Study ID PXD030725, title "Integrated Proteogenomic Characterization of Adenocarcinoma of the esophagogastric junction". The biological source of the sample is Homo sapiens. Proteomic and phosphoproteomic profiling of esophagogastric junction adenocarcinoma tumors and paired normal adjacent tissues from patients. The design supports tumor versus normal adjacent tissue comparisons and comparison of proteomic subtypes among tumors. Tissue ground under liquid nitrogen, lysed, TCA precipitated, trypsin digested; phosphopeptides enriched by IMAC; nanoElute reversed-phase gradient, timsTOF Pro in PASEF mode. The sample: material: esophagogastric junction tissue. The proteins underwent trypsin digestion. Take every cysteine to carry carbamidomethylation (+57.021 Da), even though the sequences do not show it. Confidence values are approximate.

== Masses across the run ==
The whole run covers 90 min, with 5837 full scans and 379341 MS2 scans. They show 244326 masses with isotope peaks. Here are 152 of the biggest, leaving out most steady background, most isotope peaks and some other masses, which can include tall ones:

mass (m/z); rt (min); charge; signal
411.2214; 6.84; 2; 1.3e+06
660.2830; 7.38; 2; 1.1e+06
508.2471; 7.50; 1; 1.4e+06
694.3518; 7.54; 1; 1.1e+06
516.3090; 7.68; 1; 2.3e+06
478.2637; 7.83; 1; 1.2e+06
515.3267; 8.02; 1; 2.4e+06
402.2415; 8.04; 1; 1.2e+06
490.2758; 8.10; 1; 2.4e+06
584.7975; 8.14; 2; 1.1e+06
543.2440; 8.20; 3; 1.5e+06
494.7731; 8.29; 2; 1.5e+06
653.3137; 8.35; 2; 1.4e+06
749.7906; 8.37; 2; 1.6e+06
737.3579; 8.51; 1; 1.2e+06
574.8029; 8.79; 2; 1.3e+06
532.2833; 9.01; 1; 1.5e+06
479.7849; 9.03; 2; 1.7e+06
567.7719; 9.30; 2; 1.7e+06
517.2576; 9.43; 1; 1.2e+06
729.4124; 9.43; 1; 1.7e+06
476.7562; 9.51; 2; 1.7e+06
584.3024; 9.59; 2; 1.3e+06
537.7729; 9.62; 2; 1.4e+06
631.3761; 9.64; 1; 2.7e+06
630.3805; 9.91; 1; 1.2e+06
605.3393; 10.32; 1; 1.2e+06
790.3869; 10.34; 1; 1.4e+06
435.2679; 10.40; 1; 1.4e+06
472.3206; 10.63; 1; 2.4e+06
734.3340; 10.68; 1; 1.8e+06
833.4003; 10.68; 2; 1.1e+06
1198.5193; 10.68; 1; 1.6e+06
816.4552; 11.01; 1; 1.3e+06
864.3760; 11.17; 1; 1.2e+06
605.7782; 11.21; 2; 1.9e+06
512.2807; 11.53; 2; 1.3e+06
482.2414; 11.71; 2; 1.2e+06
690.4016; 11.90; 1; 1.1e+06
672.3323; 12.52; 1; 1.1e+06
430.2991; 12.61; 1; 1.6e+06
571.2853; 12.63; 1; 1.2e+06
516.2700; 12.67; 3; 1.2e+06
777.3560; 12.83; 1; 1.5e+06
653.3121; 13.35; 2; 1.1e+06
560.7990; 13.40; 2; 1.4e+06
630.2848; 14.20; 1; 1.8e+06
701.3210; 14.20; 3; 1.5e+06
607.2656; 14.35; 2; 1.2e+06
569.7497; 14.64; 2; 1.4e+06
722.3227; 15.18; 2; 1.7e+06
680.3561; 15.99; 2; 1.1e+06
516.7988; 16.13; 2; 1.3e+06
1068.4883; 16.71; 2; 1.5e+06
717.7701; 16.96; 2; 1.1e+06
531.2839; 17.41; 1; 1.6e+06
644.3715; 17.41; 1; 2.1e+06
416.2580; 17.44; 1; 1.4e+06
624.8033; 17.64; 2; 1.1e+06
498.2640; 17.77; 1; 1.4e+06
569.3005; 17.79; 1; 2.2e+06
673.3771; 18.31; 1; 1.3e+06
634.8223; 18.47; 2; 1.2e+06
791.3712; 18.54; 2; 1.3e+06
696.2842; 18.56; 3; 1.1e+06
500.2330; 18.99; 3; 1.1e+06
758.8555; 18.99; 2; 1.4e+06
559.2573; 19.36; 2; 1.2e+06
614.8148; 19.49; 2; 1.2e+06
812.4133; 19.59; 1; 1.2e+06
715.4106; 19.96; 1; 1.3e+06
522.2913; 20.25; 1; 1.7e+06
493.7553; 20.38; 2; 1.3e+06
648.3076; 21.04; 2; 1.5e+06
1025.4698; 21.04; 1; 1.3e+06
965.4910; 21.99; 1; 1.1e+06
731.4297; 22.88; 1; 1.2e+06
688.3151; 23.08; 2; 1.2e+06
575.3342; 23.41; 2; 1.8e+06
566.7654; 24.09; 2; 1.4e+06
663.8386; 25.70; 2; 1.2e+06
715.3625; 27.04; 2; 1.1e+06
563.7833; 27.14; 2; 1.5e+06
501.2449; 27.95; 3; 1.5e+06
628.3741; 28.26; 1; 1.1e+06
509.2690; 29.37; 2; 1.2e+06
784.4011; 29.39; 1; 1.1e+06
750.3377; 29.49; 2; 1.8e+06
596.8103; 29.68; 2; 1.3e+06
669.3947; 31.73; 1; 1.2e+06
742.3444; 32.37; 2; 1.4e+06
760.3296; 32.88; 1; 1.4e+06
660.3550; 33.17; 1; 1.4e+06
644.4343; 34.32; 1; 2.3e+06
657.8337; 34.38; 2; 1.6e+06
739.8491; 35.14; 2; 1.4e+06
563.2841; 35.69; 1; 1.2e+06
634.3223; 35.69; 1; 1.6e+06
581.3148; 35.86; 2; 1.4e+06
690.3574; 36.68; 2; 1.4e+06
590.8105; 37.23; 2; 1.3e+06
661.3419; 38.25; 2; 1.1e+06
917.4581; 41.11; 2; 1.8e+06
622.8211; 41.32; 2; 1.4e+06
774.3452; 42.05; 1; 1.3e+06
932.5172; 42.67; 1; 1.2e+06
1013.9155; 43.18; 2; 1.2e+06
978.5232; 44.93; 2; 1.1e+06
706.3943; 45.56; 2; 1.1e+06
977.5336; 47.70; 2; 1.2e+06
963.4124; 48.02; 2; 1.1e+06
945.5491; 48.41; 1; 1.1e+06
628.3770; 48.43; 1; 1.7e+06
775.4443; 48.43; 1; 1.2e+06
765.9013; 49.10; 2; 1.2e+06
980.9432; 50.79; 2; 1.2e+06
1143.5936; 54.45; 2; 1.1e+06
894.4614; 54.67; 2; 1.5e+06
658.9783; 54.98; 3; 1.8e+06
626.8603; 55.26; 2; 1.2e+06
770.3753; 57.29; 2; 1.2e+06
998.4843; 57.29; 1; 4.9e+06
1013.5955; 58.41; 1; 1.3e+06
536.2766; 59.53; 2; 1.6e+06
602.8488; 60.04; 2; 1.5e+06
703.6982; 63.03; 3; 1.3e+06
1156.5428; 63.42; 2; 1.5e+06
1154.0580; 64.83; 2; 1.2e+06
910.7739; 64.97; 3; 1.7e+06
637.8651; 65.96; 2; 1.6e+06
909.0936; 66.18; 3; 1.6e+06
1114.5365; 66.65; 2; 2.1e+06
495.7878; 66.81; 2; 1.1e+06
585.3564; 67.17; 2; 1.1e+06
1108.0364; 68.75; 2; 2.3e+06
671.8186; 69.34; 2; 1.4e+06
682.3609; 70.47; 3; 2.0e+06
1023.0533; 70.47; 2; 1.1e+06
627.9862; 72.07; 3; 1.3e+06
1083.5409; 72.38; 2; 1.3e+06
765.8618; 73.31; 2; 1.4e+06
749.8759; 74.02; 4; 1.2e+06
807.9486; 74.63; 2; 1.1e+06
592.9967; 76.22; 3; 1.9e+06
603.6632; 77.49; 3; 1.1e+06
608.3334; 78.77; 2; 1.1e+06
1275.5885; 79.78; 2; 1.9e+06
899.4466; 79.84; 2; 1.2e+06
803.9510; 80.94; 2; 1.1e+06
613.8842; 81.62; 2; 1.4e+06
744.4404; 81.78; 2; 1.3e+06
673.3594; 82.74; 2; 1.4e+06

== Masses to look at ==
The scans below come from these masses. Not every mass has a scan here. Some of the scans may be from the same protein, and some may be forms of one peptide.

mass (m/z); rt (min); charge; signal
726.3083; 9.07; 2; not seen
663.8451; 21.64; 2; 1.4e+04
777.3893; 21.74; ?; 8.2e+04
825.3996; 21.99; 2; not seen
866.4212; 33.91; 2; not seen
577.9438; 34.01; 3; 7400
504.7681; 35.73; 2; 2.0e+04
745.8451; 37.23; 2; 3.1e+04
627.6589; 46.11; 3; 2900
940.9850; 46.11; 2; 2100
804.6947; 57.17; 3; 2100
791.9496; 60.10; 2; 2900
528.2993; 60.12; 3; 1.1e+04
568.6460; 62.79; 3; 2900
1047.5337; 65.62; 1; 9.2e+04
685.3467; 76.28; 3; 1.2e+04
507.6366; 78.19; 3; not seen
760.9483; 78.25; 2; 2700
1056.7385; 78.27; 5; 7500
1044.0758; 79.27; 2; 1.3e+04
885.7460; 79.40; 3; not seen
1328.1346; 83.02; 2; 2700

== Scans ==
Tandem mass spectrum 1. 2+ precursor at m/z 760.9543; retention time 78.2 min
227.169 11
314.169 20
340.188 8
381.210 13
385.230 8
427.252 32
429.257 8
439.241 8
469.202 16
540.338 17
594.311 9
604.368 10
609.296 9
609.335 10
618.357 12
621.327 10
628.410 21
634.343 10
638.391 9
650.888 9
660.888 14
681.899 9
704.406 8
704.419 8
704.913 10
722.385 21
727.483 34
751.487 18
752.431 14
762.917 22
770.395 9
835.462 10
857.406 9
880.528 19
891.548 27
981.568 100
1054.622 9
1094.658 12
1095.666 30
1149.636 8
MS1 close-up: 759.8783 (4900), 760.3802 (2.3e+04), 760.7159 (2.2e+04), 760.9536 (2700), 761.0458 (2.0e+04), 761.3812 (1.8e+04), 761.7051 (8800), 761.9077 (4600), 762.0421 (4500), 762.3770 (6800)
Hits: {"IAELLTELHQLIK": "99%"}
Source protein: SAGA-associated factor 29 (SGF29, Q96ES7)
Annotated peaks: b3 at 314.169 | b4 at 427.252 | b5 at 540.338 | y10++ at 604.368 | y5 at 638.391 | y12++ at 704.419 | y6 at 751.487 | parent-NH3++ at 752.431 | y7 at 880.528 | y8 at 981.568 | y9 at 1094.658

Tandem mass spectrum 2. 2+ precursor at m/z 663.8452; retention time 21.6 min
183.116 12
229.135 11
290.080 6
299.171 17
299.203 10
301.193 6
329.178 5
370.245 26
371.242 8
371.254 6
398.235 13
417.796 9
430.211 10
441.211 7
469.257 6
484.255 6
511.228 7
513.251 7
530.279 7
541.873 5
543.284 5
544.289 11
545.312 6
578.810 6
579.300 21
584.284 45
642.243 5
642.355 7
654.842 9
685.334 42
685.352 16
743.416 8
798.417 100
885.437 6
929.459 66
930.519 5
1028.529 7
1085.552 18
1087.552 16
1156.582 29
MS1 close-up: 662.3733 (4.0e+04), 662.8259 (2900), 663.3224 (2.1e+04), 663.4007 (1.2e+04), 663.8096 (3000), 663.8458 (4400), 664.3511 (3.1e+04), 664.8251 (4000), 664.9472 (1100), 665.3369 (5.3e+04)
Hits: {"AVAGVMITASHNR": "99%"}
Source protein: Glucose 1,6-bisphosphate synthase (PGM2L1, Q6PCE3)
Annotated peaks: b4 at 299.171 | a5 at 370.245 | b5 at 398.235 | y4 at 513.251 | y10++ at 543.284 | y5 at 584.284 | b7 at 642.355 | parent-H2O++ at 654.842 | y6 at 685.334 | b8 at 743.416 | y7 at 798.417 | y8 at 929.459 | y9 at 1028.529 | y10 at 1085.552 | y11 at 1156.582

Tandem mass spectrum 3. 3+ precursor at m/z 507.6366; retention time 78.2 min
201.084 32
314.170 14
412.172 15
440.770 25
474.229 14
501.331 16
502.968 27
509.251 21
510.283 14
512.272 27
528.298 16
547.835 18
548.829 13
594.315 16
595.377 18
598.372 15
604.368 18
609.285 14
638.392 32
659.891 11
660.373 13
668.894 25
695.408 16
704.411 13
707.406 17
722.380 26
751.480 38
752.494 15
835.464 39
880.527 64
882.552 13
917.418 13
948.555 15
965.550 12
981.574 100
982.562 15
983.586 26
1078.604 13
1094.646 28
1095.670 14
Same neutral mass as scan 1, in a different charge state and at about the same time. The peaks in common include scan 1's b3, y5, y6, y7, y8, y9, y10++ and y12++.
Hits: {"IAELLTELHQLIK": "99%"}
Source protein: SAGA-associated factor 29 (SGF29, Q96ES7)
Annotated peaks: b3 at 314.170 | y7++ at 440.770 | y4 at 501.331 | y9++ at 547.835 | y10-H2O++ at 595.377 | y10++ at 604.368 | y5 at 638.392 | y11-H2O++ at 659.891 | y11-NH3++ at 660.373 | y11++ at 668.894 | y12-H2O++ at 695.408 | y12++ at 704.411 | y6 at 751.480 | y7 at 880.527 | y8 at 981.574 | y9 at 1094.646

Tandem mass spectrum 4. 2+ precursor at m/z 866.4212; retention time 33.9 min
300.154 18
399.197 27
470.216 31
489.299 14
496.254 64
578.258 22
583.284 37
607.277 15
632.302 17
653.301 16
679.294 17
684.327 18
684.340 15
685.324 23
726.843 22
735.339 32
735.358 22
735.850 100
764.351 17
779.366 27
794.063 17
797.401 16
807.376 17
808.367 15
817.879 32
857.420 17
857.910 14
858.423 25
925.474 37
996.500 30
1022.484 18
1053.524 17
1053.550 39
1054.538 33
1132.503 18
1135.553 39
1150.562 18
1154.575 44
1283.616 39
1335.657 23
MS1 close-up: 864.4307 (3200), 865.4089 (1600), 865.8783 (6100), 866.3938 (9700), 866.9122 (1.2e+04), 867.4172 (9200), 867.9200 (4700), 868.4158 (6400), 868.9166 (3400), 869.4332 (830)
Hits: {"VYWETGAQITSPHDK": "99%"}
Source protein: Glucose 1,6-bisphosphate synthase (PGM2L1, Q6PCE3)
Annotated peaks: y3 at 399.197 | y4 at 496.254 | b4 at 578.258 | y5 at 583.284 | y6 at 684.327 | b13-H2O++ at 726.843 | y13++ at 735.358 | b13++ at 735.850 | a7 at 779.366 | y7 at 797.401 | b7 at 807.376 | y14-NH3++ at 808.367 | parent-H2O++ at 857.420 | parent-NH3++ at 857.910 | y8 at 925.474 | y9 at 996.500 | y10 at 1053.524 | y11 at 1154.575 | y12 at 1283.616

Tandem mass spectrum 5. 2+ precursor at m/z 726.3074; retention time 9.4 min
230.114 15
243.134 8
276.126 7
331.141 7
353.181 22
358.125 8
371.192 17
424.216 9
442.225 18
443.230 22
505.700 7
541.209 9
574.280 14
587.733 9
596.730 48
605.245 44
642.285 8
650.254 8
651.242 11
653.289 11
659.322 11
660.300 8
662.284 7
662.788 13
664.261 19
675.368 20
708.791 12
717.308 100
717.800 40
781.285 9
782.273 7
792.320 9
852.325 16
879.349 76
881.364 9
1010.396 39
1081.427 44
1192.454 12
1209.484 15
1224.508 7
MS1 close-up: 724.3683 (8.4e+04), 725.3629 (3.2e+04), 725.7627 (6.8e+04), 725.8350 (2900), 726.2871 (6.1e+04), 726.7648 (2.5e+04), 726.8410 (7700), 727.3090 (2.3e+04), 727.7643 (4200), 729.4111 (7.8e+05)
Hits: {"EIQAMSQCHHPN": "99%"}
Source protein: Serine/threonine-protein kinase OSR1 (OXSR1, O95747)
Annotated peaks: y2 at 230.114 | b2 at 243.134 | internal-QAM at 331.141 | b3-H2O at 353.181 | b3 at 371.192 | b4-H2O at 424.216 | b4 at 442.225 | y8++ at 505.700 | y10-NH3++ at 596.730 | y10++ at 605.245 | b6-H2O at 642.285 | b6 at 660.300 | y5 at 664.261 | parent-H2O++ at 717.308 | parent-NH3++ at 717.800 | y6 at 792.320 | y7 at 879.349 | y8 at 1010.396 | y9 at 1081.427 | y10-NH3 at 1192.454 | y10 at 1209.484

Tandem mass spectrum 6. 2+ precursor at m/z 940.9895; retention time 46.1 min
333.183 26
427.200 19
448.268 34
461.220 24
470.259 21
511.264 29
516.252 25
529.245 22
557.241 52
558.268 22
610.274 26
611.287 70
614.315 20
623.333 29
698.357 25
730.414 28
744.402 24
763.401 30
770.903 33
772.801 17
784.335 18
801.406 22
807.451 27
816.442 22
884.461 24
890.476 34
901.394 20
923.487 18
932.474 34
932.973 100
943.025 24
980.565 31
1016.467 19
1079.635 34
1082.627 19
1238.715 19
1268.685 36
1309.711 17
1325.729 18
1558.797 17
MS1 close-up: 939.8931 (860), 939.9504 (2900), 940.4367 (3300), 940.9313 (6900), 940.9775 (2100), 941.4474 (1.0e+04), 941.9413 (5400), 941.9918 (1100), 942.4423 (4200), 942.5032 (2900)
Hits: {"GGHAAYSSAVNILLGHGTR": "90%"}
Source protein: NPC intracellular cholesterol transporter 1 (NPC1, O15118)
Annotated peaks: y3 at 333.183 | b6 at 557.241 | y6-NH3 at 623.333 | y14++ at 744.402 | y15-H2O++ at 770.903 | b9-H2O at 784.335 | parent-NH3++ at 932.474 | y9 at 980.565 | y10 at 1079.635

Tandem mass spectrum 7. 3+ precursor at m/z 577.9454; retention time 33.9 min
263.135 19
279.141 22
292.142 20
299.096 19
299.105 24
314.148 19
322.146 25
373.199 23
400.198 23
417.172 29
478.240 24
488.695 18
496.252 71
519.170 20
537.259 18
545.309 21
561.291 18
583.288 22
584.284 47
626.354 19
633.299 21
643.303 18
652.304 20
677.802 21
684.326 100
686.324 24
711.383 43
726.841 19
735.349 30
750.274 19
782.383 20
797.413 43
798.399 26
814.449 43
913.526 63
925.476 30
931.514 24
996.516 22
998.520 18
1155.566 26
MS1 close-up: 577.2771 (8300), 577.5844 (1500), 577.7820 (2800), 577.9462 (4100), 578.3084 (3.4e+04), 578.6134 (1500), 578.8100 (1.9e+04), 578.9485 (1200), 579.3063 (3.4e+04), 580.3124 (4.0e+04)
The same neutral mass as scan 4, at another charge and at about the same time. Recurring here: that scan's y4, y5, y6, y7, y8, y9 and y13++.
Hits: {"VYWETGAQITSPHDK": "99%"}
Source protein: Glucose 1,6-bisphosphate synthase (PGM2L1, Q6PCE3)
Annotated peaks: b2 at 263.135 | y5++ at 292.142 | y4-H2O at 478.240 | y4 at 496.252 | y5 at 583.288 | y12-H2O++ at 633.299 | y6 at 684.326 | b13-H2O++ at 726.841 | y13++ at 735.349 | y7 at 797.413 | y8 at 925.476 | y9 at 996.516

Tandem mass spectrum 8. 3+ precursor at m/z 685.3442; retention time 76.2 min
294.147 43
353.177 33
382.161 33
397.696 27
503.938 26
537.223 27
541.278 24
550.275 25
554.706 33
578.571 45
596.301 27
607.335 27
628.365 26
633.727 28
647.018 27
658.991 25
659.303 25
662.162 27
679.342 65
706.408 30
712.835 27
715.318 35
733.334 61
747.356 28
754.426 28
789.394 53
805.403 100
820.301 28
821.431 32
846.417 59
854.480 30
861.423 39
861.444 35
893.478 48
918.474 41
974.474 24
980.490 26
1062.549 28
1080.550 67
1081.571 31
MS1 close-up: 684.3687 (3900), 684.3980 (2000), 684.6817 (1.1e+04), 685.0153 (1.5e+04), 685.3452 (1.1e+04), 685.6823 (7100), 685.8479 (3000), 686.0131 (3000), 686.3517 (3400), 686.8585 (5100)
Hits: {"MTYHTVLQTSADFIDALK": "90%"}
Source protein: NPC intracellular cholesterol transporter 1 (NPC1, O15118)
Annotated peaks: y11-NH3++ at 596.301 | parent-H2O+++ at 679.342 | y6 at 706.408 | b6-H2O at 715.318 | b6 at 733.334 | y7 at 821.431 | b7 at 846.417 | b8 at 974.474 | y10-H2O at 1062.549 | y10 at 1080.550

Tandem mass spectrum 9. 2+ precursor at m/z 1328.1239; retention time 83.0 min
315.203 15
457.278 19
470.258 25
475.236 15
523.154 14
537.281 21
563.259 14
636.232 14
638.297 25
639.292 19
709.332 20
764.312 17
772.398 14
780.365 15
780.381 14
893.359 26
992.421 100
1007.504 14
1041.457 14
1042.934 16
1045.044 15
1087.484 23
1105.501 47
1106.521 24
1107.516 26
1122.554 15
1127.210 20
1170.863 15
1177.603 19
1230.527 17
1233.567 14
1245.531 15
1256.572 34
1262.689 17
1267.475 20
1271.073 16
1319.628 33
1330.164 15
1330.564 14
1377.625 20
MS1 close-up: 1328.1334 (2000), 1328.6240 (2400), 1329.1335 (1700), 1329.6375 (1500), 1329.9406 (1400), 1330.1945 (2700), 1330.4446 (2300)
Hits: {"DDYELQEVIGSGATAVVQAAYCAPK": "99%"}
Source protein: Serine/threonine-protein kinase OSR1 (OXSR1, O95747)
Annotated peaks: y3 at 315.203 | y4 at 475.236 | y5 at 638.297 | y6 at 709.332 | b6 at 764.312 | y7 at 780.365 | b7 at 893.359 | b8 at 992.421 | y9 at 1007.504 | b9-H2O at 1087.484 | b9 at 1105.501 | y22-H2O++ at 1122.554 | y11 at 1177.603 | parent-NH3++ at 1319.628 | b13 at 1377.625

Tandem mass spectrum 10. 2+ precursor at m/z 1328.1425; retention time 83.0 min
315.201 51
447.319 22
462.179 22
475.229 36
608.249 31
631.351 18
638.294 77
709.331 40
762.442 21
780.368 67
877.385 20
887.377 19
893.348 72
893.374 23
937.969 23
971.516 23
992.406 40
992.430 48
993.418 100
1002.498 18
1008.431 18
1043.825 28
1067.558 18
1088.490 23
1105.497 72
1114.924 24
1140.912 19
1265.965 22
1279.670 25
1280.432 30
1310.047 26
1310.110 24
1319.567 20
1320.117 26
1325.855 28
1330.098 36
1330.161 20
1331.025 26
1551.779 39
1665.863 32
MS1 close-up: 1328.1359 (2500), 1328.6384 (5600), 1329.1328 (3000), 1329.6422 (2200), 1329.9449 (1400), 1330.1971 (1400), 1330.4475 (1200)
Same precursor as scan 9 and at about the same time. The peaks in common include scan 9's b7, b9, y3, y4, y5, y6 and y7.
Hits: {"DDYELQEVIGSGATAVVQAAYCAPK": "90%"}
Source protein: Serine/threonine-protein kinase OSR1 (OXSR1, O95747)
Annotated peaks: y3 at 315.201 | y4 at 475.229 | y5 at 638.294 | y6 at 709.331 | y7 at 780.368 | b7 at 893.348 | y19-NH3++ at 937.969 | b9 at 1105.497

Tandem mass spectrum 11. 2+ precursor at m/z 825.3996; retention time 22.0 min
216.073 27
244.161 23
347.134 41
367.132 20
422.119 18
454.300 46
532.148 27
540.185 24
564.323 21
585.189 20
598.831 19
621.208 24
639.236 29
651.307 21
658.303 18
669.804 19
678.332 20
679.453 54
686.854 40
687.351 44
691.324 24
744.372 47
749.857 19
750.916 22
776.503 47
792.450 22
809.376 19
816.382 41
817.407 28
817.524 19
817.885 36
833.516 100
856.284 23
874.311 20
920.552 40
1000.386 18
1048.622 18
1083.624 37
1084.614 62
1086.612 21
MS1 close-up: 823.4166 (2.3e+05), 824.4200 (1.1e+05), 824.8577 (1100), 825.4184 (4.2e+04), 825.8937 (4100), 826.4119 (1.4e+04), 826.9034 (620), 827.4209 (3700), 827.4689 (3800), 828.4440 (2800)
Hits: {"YNCEYSGPPKPLPK": "99%"}
Source protein: NPC intracellular cholesterol transporter 1 (NPC1, O15118)
Annotated peaks: y2 at 244.161 | y4 at 454.300 | y12-NH3++ at 678.332 | y6 at 679.453 | y12++ at 686.854 | y12++ iso1 at 687.351 | y7 at 776.503 | parent-H2O++ at 816.382 | y8 at 833.516 | b7-H2O at 856.284 | b7 at 874.311 | y9 at 920.552 | y10 at 1083.624

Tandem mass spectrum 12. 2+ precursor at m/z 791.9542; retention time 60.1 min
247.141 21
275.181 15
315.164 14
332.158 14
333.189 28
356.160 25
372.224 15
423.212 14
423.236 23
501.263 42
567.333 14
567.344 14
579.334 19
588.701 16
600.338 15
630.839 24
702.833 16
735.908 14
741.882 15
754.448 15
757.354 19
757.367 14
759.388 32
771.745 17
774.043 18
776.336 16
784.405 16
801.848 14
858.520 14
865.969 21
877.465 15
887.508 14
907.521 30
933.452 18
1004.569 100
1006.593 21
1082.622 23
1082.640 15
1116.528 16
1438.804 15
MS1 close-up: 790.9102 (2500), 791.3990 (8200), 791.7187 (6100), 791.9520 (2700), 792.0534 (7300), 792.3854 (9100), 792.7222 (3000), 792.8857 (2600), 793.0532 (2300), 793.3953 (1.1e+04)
Hits: {"VFGFKPPIPVPEQK": "90%"}
Source protein: Glucose 1,6-bisphosphate synthase (PGM2L1, Q6PCE3)
Annotated peaks: b2 at 247.141 | internal-GFK at 333.189 | y4 at 501.263 | b5 at 579.334 | y5 at 600.338 | y8 at 907.521 | y9 at 1004.569 | b10 at 1082.640

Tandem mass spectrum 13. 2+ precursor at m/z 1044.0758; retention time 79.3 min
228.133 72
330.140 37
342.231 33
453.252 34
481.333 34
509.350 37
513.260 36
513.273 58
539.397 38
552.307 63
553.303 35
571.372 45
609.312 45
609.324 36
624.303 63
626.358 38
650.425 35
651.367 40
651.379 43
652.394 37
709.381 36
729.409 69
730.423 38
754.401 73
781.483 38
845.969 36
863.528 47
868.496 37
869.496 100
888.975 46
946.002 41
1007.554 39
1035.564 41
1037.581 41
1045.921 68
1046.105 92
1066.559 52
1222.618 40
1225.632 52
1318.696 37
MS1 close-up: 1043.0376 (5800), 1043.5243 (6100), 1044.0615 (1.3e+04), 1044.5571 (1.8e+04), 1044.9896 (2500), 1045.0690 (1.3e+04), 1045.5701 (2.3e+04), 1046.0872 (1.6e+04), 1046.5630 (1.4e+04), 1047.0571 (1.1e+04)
Hits: {"NPLQVVLVATHADIMNVPR": "40%", "something else": "60%"}
Source protein: Death-associated protein kinase 1 (DAPK1, P53355), if the peptide is right
Annotated peaks: b4 at 453.252 | b5 at 552.307 | b6 at 651.379 | y6 at 729.409 | b8 at 863.528 | parent-NH3++ at 1035.564

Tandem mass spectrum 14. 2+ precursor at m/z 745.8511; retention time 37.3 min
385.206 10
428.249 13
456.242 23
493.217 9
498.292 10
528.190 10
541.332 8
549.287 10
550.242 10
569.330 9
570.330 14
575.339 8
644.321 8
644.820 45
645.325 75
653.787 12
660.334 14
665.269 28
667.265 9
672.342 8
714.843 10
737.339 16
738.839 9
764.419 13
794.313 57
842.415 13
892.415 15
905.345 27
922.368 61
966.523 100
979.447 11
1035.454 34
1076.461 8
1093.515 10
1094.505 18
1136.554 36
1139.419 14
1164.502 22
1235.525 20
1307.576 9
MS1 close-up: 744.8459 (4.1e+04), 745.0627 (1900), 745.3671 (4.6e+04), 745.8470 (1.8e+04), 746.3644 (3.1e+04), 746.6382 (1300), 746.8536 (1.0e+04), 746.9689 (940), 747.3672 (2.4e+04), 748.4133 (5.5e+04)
Hits: {"LAAAELQEN[Deamidated]GCWK": "99%"}
Source protein: Glucose 1,6-bisphosphate synthase (PGM2L1, Q6PCE3)
Annotated peaks: internal-AAEL at 385.206 | a5 at 428.249 | b5 at 456.242 | y3 at 493.217 | a6 at 541.332 | y4 at 550.242 | b6 at 569.330 | y11++ at 653.787 | y5 at 665.269 | parent-NH3++ at 737.339 | y6 at 794.313 | y7-NH3 at 905.345 | y7 at 922.368 | y8 at 1035.454 | y9 at 1164.502 | y10 at 1235.525

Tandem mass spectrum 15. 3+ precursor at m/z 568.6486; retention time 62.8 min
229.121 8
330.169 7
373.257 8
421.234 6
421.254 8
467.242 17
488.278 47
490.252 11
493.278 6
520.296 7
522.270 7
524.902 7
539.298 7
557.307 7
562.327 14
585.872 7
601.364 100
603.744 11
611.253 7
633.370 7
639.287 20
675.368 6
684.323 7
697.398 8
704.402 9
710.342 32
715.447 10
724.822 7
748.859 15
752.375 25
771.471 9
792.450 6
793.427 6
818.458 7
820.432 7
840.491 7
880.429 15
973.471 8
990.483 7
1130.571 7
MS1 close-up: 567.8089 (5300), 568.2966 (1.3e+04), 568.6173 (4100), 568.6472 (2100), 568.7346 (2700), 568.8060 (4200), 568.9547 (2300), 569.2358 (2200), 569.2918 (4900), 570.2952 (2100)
Hits: {"TPLHLAANN[Deamidated]GILDVVR": "90%", "TPLHLAAN[Deamidated]NGILDVVR": "5%"}
Too few site-determining ions to place the modification firmly.
Source protein: Death-associated protein kinase 1 (DAPK1, P53355)
Annotated peaks, assuming the first: y3 at 373.257 | b9++ at 467.242 | y4 at 488.278 | b5 at 562.327 | y5 at 601.364 | b6 at 633.370 | b7 at 704.402 | y7 at 771.471 | y15-NH3++ at 793.427 | b8 at 818.458 | b10-NH3 at 973.471 | b10 at 990.483

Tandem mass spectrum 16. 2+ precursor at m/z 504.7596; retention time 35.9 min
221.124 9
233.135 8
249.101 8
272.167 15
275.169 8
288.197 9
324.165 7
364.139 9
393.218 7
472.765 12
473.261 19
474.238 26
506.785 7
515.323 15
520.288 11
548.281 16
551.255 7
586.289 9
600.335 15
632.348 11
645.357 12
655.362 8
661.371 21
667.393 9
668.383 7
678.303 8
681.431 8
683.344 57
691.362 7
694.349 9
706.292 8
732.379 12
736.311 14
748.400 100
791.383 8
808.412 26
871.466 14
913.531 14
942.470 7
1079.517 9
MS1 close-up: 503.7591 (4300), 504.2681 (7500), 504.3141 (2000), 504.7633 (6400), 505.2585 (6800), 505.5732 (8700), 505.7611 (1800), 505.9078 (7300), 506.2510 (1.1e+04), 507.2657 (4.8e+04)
Hits: {"M[Oxidation]ISLCLQK": "98%"}
Source protein: Serine/threonine-protein kinase OSR1 (OXSR1, O95747)
Annotated peaks: a2 at 233.135 | y2 at 275.169 | parent-CH4SO++ at 472.765 | internal-ISLC at 474.238 | y4 at 548.281 | y5 at 661.371 | y6 at 748.400

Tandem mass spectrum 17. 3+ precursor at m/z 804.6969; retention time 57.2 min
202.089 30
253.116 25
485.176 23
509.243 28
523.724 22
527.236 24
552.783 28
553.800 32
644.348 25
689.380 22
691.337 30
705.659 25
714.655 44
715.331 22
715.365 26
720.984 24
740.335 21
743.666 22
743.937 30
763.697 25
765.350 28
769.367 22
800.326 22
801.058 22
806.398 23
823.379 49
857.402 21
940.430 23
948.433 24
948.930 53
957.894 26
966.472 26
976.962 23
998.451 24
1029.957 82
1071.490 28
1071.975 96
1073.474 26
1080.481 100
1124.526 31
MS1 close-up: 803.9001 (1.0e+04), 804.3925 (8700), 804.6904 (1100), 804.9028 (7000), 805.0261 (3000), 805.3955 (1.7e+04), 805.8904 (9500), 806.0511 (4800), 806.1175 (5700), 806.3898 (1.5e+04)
Hits: {"EIQAMSQCHHPNIVSYYTSF": "60%", "something else": "40%"}
Source protein: Serine/threonine-protein kinase OSR1 (OXSR1, O95747), if the peptide is right
Annotated peaks: y2 at 253.116 | b14++ at 823.379 | b16++ at 948.433 | b16++ iso1 at 948.930 | b17++ at 1029.957 | b18-NH3++ at 1071.975 | b18++ at 1080.481

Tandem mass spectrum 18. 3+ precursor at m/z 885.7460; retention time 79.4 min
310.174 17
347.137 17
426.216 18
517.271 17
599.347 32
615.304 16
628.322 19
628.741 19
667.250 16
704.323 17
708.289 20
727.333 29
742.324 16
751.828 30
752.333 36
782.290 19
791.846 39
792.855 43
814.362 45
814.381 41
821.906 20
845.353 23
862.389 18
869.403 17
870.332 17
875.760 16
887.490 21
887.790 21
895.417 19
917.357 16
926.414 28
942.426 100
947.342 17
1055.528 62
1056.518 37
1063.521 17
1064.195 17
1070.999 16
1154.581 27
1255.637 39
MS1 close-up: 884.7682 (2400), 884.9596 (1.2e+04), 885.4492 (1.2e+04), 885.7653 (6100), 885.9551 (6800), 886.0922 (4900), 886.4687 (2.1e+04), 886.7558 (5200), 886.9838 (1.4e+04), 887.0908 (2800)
Hits: {"SAMGAGFCYINDLTVIQSTQGMYK": "90%"}
Source protein: Glucose 1,6-bisphosphate synthase (PGM2L1, Q6PCE3)
Annotated peaks: y2 at 310.174 | b4 at 347.137 | y11++ at 628.322 | y6 at 727.333 | b8 at 782.290 | y7 at 814.381 | y8 at 942.426 | y9 at 1055.528 | y10 at 1154.581 | y11 at 1255.637

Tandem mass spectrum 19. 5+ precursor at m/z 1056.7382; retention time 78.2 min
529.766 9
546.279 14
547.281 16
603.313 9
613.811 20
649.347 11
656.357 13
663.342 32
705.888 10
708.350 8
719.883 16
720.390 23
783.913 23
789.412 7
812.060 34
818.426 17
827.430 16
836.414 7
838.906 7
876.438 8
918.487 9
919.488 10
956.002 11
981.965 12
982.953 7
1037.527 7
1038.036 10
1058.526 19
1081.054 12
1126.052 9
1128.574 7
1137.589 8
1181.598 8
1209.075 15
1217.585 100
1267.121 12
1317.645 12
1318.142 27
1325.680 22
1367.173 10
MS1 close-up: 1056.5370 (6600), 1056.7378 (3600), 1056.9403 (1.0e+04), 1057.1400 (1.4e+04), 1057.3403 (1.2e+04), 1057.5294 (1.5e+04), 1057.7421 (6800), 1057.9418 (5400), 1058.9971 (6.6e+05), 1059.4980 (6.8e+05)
Hits: no peptide assigned

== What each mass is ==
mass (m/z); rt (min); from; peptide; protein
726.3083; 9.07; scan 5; EIQAMSQCHHPN; OXSR1
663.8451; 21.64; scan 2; AVAGVMITASHNR; PGM2L1
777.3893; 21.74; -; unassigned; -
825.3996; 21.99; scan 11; YNCEYSGPPKPLPK; NPC1
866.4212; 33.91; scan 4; VYWETGAQITSPHDK; PGM2L1
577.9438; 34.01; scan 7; VYWETGAQITSPHDK; PGM2L1
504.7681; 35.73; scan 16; M[Oxidation]ISLCLQK; OXSR1
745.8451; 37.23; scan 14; LAAAELQEN[Deamidated]GCWK; PGM2L1
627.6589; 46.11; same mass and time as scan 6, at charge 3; GGHAAYSSAVNILLGHGTR; NPC1
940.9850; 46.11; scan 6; GGHAAYSSAVNILLGHGTR; NPC1
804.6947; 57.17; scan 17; EIQAMSQCHHPNIVSYYTSF (uncertain); OXSR1, if the peptide is right
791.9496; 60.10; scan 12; VFGFKPPIPVPEQK; PGM2L1
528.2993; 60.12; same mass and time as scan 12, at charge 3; VFGFKPPIPVPEQK; PGM2L1
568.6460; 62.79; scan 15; TPLHLAANN[Deamidated]GILDVVR (site uncertain); DAPK1
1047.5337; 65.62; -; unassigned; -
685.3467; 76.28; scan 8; MTYHTVLQTSADFIDALK; NPC1
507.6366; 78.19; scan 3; IAELLTELHQLIK; SGF29
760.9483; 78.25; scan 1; IAELLTELHQLIK; SGF29
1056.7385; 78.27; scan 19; unassigned; -
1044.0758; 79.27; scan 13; NPLQVVLVATHADIMNVPR (only a guess); DAPK1, if the peptide is right
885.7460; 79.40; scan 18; SAMGAGFCYINDLTVIQSTQGMYK; PGM2L1
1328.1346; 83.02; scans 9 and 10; DDYELQEVIGSGATAVVQAAYCAPK; OXSR1

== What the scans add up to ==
- Scans 2, 4, 7, 12, 14 and 18: 5 peptides of Glucose 1,6-bisphosphate synthase (PGM2L1, Q6PCE3). These scans cover residues 74-97, 166-178, 186-200, 279-292 and 338-350 of its 622 residues.
- Scans 5, 9, 10 and 16: 3 peptides of Serine/threonine-protein kinase OSR1 (OXSR1, O95747). These scans cover residues 15-39, 63-74 and 267-274 of its 527 residues. Scan 17 may belong here too.
- Scans 6, 8 and 11: 3 peptides of NPC intracellular cholesterol transporter 1 (NPC1, O15118). These scans cover residues 40-53, 1014-1032 and 1039-1056 of its 1278 residues.